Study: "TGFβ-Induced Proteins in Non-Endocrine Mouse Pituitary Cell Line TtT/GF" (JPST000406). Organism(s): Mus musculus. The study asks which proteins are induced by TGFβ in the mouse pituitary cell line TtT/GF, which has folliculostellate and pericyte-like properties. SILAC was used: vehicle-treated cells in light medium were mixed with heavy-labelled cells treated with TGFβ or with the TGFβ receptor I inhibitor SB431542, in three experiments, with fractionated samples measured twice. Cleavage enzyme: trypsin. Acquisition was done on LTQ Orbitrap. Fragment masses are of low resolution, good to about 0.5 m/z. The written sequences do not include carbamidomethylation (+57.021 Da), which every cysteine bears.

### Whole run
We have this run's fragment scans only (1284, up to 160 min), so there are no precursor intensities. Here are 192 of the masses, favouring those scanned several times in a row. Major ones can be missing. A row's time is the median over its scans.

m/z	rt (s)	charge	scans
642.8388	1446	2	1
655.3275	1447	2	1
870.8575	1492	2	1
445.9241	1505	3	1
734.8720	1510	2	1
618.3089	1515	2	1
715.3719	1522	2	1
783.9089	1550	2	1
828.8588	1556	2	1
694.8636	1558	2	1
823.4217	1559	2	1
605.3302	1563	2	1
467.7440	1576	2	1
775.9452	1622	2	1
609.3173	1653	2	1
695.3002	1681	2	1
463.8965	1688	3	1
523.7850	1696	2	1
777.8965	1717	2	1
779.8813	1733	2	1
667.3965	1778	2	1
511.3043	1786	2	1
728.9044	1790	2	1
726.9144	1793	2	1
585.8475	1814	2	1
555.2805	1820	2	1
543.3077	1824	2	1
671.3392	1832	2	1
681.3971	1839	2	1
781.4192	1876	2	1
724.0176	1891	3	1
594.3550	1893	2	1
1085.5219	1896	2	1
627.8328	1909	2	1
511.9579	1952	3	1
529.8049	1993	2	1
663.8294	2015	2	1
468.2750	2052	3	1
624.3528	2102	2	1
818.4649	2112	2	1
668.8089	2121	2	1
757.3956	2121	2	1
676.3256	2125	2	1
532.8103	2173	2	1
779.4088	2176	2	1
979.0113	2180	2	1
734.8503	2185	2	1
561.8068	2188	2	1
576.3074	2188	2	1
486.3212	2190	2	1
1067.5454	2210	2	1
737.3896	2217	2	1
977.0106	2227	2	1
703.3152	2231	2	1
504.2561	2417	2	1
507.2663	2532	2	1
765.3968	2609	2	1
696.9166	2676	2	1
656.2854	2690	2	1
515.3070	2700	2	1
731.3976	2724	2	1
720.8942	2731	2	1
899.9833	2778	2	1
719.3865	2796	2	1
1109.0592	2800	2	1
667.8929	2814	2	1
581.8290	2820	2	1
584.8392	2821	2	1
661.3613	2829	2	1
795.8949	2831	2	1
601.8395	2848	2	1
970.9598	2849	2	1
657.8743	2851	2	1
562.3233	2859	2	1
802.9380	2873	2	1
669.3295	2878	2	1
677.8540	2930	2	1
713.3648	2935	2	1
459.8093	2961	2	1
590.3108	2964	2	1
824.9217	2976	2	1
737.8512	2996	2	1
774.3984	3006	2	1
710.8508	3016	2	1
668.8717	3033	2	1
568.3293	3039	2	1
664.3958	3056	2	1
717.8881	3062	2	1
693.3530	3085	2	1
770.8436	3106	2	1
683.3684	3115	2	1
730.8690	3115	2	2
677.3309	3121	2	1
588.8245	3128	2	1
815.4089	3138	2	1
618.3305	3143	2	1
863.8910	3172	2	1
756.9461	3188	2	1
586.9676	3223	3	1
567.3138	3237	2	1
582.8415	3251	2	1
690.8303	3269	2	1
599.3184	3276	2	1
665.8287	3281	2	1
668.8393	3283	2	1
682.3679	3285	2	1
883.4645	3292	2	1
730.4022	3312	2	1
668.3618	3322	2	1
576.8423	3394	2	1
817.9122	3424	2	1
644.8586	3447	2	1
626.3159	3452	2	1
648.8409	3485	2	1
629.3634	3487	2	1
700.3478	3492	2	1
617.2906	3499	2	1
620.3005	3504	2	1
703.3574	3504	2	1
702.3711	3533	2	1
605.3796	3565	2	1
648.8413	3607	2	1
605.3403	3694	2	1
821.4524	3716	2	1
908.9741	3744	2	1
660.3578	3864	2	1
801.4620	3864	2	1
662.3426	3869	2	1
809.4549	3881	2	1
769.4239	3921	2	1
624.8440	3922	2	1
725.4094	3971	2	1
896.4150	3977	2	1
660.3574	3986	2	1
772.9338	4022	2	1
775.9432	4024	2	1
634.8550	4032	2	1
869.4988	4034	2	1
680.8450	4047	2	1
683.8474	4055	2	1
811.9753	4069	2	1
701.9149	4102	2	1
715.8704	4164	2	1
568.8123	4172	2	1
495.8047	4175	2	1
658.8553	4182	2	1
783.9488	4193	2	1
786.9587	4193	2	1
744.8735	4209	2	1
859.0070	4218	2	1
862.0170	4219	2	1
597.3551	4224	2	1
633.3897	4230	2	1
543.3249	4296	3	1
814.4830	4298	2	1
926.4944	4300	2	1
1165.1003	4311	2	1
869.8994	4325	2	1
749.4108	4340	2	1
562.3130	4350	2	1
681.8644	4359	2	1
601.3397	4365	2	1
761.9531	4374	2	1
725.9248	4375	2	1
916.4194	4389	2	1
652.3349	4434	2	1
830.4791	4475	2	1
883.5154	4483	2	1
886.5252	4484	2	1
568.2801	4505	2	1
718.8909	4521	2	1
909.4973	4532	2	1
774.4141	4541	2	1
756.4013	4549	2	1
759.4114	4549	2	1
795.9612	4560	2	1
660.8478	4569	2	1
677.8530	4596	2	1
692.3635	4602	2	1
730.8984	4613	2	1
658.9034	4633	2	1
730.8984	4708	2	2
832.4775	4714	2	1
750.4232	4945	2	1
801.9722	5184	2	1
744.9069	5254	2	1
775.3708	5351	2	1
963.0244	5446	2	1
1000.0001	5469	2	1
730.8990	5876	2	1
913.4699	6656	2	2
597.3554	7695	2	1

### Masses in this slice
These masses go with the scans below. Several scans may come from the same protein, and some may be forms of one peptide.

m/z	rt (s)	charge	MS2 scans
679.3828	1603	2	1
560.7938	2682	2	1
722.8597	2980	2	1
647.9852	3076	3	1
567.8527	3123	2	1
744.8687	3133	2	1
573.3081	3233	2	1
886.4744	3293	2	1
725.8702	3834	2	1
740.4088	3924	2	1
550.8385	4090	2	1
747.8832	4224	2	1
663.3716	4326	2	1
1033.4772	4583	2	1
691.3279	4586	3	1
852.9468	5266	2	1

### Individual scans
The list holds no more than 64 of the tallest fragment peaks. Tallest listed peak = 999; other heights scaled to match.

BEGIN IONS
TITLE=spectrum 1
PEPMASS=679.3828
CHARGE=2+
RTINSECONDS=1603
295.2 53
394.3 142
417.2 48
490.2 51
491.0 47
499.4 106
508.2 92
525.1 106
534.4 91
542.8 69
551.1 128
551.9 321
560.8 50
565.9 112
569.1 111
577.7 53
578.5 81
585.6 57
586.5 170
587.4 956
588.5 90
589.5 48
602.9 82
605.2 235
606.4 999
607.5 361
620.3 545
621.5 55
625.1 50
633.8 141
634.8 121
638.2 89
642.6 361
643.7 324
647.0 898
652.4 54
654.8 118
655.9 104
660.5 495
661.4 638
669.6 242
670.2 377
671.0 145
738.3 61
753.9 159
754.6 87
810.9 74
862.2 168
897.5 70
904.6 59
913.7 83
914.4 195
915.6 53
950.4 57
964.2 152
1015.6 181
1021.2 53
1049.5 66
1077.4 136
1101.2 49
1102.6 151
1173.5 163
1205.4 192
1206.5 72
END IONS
Best candidate: ALASTCK(+6)PELQK(+6)
How sure: 0.99
Alternatives: none
Fragment annotation: 394.3 y(3), 499.4 y(8)-18(2+), 508.2 y(8)(2+), 542.8 y(9)-18(2+), 551.9 y(9)(2+), 587.4 y(10)(2+), 620.3 y(5), 621.5 y(5) isotope, 670.2 precursor-18(2+), 738.3 b(7), 754.6 y(6), 897.5 y(7)-17, 914.4 y(7), 915.6 y(7) isotope, 964.2 b(9), 1015.6 y(8), 1049.5 a(10), 1077.4 b(10), 1102.6 y(9), 1173.5 y(10), 1205.4 b(11), 1206.5 b(11) isotope

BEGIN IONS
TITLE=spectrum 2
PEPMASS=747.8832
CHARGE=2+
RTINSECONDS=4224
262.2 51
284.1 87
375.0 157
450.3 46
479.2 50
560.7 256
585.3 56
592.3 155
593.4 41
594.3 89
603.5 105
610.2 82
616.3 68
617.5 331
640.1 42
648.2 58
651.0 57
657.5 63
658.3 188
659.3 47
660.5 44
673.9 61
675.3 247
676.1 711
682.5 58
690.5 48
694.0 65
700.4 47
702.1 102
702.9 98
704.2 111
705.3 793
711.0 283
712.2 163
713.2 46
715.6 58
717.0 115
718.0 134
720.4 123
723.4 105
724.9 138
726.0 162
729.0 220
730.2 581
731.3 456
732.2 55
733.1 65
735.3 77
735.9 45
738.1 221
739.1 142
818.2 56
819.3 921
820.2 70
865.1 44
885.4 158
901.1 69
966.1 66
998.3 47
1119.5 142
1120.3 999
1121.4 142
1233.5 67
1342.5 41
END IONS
Best candidate: TCLPGFPGAPCAIK(+6)
How sure: 0.99
Alternatives: none
Fragment annotation: 262.2 b(2), 375.0 b(3), 479.2 y(4)-18, 560.7 y(11)(2+), 594.3 y(5), 617.5 y(12)(2+), 658.3 b(6)-18, 659.3 b(6)-18 isotope, 676.1 b(6), 705.3 y(7)-17, 819.3 y(8), 820.2 y(8) isotope, 998.3 b(10), 1120.3 y(11), 1121.4 y(11) isotope, 1233.5 y(12), 1342.5 b(13)

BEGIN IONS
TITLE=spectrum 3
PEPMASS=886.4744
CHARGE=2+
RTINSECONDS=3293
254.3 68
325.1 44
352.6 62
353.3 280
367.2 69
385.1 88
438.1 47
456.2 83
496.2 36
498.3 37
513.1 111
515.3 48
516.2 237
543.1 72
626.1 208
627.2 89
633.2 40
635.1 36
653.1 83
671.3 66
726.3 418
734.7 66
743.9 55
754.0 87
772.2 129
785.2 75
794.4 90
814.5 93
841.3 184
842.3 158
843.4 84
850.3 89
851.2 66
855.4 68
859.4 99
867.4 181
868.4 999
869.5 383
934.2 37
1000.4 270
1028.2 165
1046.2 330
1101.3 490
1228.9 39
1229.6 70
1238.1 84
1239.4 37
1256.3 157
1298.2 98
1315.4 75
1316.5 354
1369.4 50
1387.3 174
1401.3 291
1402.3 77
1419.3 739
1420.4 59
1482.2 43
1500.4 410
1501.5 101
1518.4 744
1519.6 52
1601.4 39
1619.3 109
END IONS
Best candidate: AITVASQTNCPLYVTK(+6)
How sure: 0.99
Alternatives: none
Fragment annotation: 385.1 b(4), 438.1 b(5)-18, 456.2 b(5), 515.3 a(6), 516.2 y(4), 543.1 b(6), 653.1 b(7)-18, 671.3 b(7), 726.3 y(6), 734.7 y(13)-18(2+), 743.9 y(13)(2+), 754.0 b(8)-18, 772.2 b(8), 785.2 y(14)-18(2+), 794.4 y(14)(2+), 1000.4 y(8), 1028.2 b(10)-18, 1046.2 b(10), 1101.3 y(9), 1229.6 y(10), 1239.4 b(12)-17, 1256.3 b(12), 1316.5 y(11), 1369.4 y(12)-18, 1387.3 y(12), 1401.3 b(13)-18, 1419.3 b(13), 1420.4 b(13) isotope, 1500.4 b(14)-18, 1518.4 b(14), 1519.6 b(14) isotope

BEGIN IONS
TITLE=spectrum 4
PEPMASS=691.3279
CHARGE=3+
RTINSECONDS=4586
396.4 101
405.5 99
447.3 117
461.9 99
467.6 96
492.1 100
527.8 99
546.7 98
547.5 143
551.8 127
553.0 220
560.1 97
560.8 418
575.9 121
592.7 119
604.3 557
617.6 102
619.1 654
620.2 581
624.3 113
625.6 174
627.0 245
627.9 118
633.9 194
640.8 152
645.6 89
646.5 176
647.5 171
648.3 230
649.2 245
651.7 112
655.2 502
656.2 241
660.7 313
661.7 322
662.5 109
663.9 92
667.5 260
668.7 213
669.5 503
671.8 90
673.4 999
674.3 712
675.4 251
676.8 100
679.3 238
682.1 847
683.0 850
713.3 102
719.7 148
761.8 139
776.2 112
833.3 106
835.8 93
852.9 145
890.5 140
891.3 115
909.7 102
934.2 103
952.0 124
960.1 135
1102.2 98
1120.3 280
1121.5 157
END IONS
Best candidate: TCSLTAASCPYFCSVLTK(+6)
How sure: 0.35
Alternatives: none of these 0.65
Fragment annotation: 461.9 b(4), 553.0 y(5), 560.8 y(9)(2+), 633.9 b(6), 640.8 y(10)(2+), 719.7 y(12)(2+), 909.7 b(16)(2+), 952.0 b(9), 960.1 b(17)(2+), 1120.3 y(9), 1121.5 y(9) isotope

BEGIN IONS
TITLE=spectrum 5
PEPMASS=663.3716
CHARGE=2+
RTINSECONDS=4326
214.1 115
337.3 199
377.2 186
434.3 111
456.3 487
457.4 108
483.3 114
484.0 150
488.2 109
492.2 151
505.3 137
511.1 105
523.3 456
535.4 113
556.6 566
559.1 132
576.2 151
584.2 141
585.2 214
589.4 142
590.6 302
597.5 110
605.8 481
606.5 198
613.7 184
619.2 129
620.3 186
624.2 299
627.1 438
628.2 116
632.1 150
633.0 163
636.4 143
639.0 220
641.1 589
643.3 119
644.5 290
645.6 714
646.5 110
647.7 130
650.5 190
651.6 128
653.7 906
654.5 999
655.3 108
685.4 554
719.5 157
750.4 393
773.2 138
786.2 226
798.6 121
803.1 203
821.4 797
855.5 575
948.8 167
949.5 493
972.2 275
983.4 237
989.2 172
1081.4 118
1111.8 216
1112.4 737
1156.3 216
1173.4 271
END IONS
Best candidate: MRAPELATPAIR
How sure: 0.55
Alternatives: none of these 0.45
Fragment annotation: 456.3 y(4) or b(4), 585.2 b(5), 654.5 precursor-18(2+), 949.5 b(9)-18

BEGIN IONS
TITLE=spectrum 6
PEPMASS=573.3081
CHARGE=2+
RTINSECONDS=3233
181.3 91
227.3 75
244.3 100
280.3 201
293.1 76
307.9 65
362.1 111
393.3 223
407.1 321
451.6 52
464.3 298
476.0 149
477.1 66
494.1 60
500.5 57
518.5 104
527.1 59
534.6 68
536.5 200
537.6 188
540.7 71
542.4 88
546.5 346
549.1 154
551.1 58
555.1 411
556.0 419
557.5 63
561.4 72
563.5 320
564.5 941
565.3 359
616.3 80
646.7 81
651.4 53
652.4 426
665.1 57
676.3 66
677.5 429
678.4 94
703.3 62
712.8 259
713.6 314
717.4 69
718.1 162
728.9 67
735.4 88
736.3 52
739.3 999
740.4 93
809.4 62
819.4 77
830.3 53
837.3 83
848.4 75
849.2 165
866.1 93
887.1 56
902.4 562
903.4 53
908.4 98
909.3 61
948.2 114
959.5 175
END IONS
Best candidate: WGYSSTAIVR(+6)
How sure: 0.99
Alternatives: none
Fragment annotation: 280.3 y(2), 393.3 y(3), 407.1 b(3), 464.3 y(4), 476.0 b(4)-18, 494.1 b(4), 564.5 precursor-18(2+), 565.3 y(5), 652.4 y(6), 739.3 y(7), 740.4 y(7) isotope, 848.4 b(8)-18, 902.4 y(8), 903.4 y(8) isotope, 959.5 y(9)

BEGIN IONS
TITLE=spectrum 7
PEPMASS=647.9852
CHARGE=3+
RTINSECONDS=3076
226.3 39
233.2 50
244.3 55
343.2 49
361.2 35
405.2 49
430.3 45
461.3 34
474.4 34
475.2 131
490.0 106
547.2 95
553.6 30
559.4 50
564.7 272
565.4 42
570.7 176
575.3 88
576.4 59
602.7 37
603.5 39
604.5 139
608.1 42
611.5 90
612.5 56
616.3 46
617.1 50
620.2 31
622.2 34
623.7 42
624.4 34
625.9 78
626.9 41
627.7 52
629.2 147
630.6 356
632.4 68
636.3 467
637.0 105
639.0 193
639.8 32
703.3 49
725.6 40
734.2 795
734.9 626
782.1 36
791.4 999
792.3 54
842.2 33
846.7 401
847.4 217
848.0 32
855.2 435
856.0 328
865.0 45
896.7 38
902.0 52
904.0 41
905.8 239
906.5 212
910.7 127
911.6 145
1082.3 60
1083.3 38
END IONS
Best candidate: MTQNPNYYNLQGISHR(+6)
How sure: 0.99
Alternatives: none
Fragment annotation: 233.2 b(2), 361.2 b(3), 405.2 y(3), 475.2 b(4), 490.0 y(12)(3+), 547.2 y(9)(2+), 564.7 y(14)-18(3+), 570.7 y(14)(3+), 575.3 y(5), 604.5 y(15)(3+), 611.5 b(10)-18(2+), 629.2 y(10)(2+), 703.3 y(6), 734.2 y(12)(2+), 791.4 y(13)(2+), 846.7 y(14)-18(2+), 855.2 y(14)(2+), 905.8 y(15)(2+)

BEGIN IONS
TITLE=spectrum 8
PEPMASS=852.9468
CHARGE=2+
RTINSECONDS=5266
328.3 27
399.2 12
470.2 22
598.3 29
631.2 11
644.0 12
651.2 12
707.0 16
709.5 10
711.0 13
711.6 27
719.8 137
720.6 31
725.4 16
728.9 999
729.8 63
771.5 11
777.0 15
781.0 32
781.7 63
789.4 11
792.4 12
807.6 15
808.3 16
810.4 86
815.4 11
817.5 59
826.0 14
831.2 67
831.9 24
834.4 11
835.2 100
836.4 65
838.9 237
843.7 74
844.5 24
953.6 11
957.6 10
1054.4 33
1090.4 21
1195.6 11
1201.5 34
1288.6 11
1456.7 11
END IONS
Best candidate: FTPGTFTNQIQAAFR(+6)
How sure: 0.99
Alternatives: none
Fragment annotation: 399.2 y(3), 470.2 y(4), 598.3 y(5), 711.6 y(6), 719.8 y(13)-18(2+), 728.9 y(13)(2+), 1054.4 y(9), 1090.4 b(10)-17, 1201.5 y(10)

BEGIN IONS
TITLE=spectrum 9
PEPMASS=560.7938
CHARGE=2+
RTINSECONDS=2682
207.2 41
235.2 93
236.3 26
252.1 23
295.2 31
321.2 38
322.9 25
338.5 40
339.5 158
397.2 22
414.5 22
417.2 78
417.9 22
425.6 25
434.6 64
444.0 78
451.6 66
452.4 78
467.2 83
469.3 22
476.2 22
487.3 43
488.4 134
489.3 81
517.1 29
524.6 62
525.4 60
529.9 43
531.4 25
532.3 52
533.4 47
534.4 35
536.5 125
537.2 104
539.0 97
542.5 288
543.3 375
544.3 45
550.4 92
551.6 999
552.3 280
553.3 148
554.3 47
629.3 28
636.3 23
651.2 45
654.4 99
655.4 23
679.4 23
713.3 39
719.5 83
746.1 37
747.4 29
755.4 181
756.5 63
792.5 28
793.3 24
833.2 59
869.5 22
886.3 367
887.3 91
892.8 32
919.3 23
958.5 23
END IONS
Best candidate: YAMTTTLSAR(+6)
How sure: 0.99
Alternatives: none
Fragment annotation: 207.2 a(2), 235.2 b(2), 452.4 y(4), 467.2 b(4), 550.4 b(5)-18, 551.6 precursor-18(2+), 553.3 y(5), 554.3 y(5) isotope, 636.3 y(6)-18, 651.2 b(6)-18, 654.4 y(6), 655.4 y(6) isotope, 755.4 y(7), 756.5 y(7) isotope, 886.3 y(8), 887.3 y(8) isotope

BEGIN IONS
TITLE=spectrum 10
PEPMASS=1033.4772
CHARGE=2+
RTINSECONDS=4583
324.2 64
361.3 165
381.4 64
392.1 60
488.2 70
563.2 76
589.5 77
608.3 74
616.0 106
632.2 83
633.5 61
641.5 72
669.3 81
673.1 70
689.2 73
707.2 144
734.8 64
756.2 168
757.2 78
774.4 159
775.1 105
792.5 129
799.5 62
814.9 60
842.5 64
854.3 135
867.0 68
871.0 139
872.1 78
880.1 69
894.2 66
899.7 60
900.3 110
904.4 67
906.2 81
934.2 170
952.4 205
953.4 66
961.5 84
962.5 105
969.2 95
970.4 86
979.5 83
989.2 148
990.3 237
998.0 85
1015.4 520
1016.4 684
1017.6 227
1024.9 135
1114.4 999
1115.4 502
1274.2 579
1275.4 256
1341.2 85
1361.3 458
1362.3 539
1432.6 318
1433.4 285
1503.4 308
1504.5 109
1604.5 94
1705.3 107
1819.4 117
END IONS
Best candidate: TCSLTAASCPYFCSVLTK
How sure: 0.99
Alternatives: none
Fragment annotation: 361.3 y(3), 563.2 b(5), 616.0 b(6)-18, 689.2 y(6)-18, 707.2 y(6), 774.4 b(8)-18, 792.5 b(8), 854.3 y(7), 934.2 b(9)-18, 952.4 b(9), 953.4 b(9) isotope, 1114.4 y(9), 1115.4 y(9) isotope, 1274.2 y(10), 1275.4 y(10) isotope, 1361.3 y(11), 1432.6 y(12), 1433.4 y(12) isotope, 1503.4 y(13), 1504.5 y(13) isotope, 1604.5 y(14), 1705.3 b(15)

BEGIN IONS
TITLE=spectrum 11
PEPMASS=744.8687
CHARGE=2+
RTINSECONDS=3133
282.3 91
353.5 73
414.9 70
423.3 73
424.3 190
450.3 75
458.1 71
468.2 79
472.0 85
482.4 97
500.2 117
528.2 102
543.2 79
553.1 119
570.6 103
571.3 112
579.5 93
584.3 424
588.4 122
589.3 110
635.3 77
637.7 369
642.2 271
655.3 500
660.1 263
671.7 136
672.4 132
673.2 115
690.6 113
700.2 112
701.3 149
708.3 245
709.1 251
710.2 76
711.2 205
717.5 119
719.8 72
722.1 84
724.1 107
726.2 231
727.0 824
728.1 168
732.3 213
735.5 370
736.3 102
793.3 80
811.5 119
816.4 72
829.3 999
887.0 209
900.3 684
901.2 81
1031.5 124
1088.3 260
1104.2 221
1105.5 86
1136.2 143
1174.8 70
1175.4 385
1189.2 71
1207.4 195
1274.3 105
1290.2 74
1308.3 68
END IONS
Best candidate: TLVSGMASSACAATR(+6)
How sure: 0.99
Alternatives: none
Fragment annotation: 282.3 y(2), 424.3 y(4), 458.1 b(5), 571.3 b(6)-18, 584.3 y(5), 588.4 y(12)(2+), 637.7 y(13)(2+), 642.2 b(7)-18, 655.3 y(6), 660.1 b(7), 735.5 precursor-18(2+), 816.4 b(9)-18, 829.3 y(8), 900.3 y(9), 901.2 y(9) isotope, 1031.5 y(10), 1088.3 y(11), 1175.4 y(12), 1189.2 b(13)-18, 1207.4 b(13), 1274.3 y(13), 1308.3 b(14)

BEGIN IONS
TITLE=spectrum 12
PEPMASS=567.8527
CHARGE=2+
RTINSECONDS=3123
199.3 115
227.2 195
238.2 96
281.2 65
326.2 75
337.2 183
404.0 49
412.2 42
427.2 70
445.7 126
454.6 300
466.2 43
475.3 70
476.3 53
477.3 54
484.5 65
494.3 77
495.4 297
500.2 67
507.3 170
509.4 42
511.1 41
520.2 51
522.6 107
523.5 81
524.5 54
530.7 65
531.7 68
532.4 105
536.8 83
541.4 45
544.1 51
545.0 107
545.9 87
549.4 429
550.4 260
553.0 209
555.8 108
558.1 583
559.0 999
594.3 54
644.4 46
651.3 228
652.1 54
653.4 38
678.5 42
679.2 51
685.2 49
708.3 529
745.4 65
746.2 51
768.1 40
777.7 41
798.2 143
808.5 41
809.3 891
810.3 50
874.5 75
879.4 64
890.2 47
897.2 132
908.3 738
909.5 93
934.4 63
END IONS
Best candidate: ILVTGGSGLVGR(+6)
How sure: 0.99
Alternatives: none
Fragment annotation: 199.3 a(2), 227.2 b(2), 238.2 y(2), 326.2 b(3), 337.2 y(3), 427.2 b(4), 445.7 y(10)-18(2+), 454.6 y(10)(2+), 466.2 b(5)-18, 507.3 y(5), 541.4 b(6), 559.0 precursor-18(2+), 594.3 y(6), 651.3 y(7), 685.2 b(8), 708.3 y(8), 798.2 b(9), 809.3 y(9), 810.3 y(9) isotope, 879.4 b(10)-18, 908.3 y(10), 909.5 y(10) isotope

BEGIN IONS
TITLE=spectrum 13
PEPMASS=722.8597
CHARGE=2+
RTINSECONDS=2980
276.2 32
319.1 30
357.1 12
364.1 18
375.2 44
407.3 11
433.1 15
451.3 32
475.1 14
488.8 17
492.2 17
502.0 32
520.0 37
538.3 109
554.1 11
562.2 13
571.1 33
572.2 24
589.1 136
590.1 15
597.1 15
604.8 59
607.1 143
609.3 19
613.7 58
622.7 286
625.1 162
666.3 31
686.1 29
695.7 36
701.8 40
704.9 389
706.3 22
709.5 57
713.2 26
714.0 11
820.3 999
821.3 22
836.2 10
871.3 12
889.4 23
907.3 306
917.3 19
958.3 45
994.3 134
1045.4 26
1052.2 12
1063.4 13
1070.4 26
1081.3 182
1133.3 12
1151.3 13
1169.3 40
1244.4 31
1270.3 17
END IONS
Best candidate: SLYSSSPGGAYVTR
How sure: 0.99
Alternatives: none
Fragment annotation: 276.2 y(2), 375.2 y(3), 451.3 b(4), 538.3 y(4) or b(5), 607.1 b(6)-18, 622.7 y(12)(2+), 625.1 b(6), 666.3 y(6), 706.3 y(7)-17, 820.3 y(8), 821.3 y(8) isotope, 907.3 y(9) or b(10), 994.3 y(10), 1070.4 b(11), 1081.3 y(11), 1244.4 y(12)

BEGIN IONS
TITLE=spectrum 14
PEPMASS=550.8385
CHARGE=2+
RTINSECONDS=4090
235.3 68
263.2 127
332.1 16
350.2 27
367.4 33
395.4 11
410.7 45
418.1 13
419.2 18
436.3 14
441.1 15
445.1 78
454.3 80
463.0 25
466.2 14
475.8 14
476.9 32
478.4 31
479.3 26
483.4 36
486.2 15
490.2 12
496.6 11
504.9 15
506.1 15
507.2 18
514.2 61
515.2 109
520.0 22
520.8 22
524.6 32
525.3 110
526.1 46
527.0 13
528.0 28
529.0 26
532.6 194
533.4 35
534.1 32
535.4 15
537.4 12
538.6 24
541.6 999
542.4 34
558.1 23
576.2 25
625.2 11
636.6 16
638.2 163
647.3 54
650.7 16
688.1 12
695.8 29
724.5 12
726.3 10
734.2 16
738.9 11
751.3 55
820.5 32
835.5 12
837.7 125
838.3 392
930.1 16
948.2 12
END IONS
Best candidate: VYSILASTLK(+6)
How sure: 0.99
Alternatives: none
Fragment annotation: 263.2 b(2) or y(5)(2+), 445.1 b(4)-18, 454.3 y(4), 463.0 b(4), 525.3 y(5), 526.1 y(5) isotope, 541.6 precursor-18(2+), 576.2 b(5), 638.2 y(6), 647.3 b(6), 751.3 y(7), 820.5 y(8)-18, 838.3 y(8)

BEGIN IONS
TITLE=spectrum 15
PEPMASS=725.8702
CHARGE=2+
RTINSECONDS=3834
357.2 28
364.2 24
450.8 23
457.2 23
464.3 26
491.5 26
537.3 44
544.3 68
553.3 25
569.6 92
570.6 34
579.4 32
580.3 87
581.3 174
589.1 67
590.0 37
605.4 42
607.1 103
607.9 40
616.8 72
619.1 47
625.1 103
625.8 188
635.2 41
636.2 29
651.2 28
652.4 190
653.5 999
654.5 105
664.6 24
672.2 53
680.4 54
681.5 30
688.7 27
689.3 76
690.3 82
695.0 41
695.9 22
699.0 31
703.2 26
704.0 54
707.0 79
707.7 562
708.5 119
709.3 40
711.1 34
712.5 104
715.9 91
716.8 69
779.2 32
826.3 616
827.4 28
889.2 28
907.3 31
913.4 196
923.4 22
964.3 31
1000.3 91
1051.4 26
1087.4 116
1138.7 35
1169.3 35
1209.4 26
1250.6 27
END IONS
Compared with scan 13, the neutral mass is about 6.02 Da heavier. Recurring here: that scan's b(6). Shifted by that mass: that scan's y(6) to 672.2, y(8) to 826.3, y(10) to 1000.3, y(11) to 1087.4, y(12) to 1250.6.
Best candidate: SLYSSSPGGAYVTR(+6)
How sure: 0.99
Alternatives: none
Fragment annotation: 457.2 y(9)(2+), 607.1 b(6)-18, 607.9 b(6)-18 isotope, 625.1 b(6), 625.8 y(12)(2+), 672.2 y(6), 779.2 b(8), 826.3 y(8), 827.4 y(8) isotope, 889.2 b(10)-18, 907.3 b(10), 913.4 y(9), 1000.3 y(10), 1087.4 y(11), 1169.3 b(12), 1250.6 y(12)

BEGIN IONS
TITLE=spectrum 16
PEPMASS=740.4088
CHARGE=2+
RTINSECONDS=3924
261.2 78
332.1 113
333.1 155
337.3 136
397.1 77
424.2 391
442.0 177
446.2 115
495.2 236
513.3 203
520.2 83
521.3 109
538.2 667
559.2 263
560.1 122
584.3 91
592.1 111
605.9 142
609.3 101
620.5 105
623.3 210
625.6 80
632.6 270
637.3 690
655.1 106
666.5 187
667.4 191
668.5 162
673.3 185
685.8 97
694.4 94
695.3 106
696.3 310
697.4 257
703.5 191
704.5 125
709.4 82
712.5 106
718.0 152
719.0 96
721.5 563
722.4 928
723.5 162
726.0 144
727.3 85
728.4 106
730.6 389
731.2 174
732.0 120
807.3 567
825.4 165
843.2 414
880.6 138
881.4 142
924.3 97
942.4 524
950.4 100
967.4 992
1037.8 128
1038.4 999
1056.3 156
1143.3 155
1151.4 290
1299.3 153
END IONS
Best candidate: SGALLACGIVNSGVR(+6)
How sure: 0.99
Alternatives: none
Fragment annotation: 337.3 y(3), 424.2 y(4), 442.0 b(5), 495.2 b(6)-18, 513.3 b(6), 520.2 y(5)-18 or y(10)(2+), 538.2 y(5), 637.3 y(6), 655.1 b(7)-18, 673.3 b(7), 731.2 precursor-18(2+), 807.3 y(8), 825.4 b(9)-18, 843.2 b(9), 924.3 b(10)-18, 942.4 b(10), 950.4 y(9)-17, 967.4 y(9), 1038.4 y(10), 1056.3 b(11), 1151.4 y(11)

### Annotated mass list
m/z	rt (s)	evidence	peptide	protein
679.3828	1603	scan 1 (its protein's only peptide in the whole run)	ALASTCK(+6)PELQK(+6)	Niban1 (rests on one peptide)
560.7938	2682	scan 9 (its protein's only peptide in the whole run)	YAMTTTLSAR(+6)	Myg1 (rests on one peptide)
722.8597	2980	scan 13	SLYSSSPGGAYVTR	Vim
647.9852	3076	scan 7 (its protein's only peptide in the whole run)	MTQNPNYYNLQGISHR(+6)	Snrnp200 (rests on one peptide)
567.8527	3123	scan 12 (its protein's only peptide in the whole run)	ILVTGGSGLVGR(+6)	Gfus (rests on one peptide)
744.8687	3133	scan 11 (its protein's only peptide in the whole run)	TLVSGMASSACAATR(+6)	Plin4 (rests on one peptide)
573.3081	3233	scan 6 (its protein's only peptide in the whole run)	WGYSSTAIVR(+6)	Gaa (rests on one peptide)
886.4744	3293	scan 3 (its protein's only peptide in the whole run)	AITVASQTNCPLYVTK(+6)	Dpysl3 (rests on one peptide)
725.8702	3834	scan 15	SLYSSSPGGAYVTR(+6)	Vim
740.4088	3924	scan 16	SGALLACGIVNSGVR(+6)	Psmd2
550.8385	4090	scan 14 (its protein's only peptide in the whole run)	VYSILASTLK(+6)	Wdr1 (rests on one peptide)
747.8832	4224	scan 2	TCLPGFPGAPCAIK(+6)	Hcfc1
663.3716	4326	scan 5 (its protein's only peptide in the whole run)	MRAPELATPAIR (uncertain)	Flt4, if the peptide is right (rests on one peptide)
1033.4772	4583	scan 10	TCSLTAASCPYFCSVLTK	Rnh1
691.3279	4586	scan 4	TCSLTAASCPYFCSVLTK(+6) (only a guess)	Rnh1, if the peptide is right
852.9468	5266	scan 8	FTPGTFTNQIQAAFR(+6)	Rpsa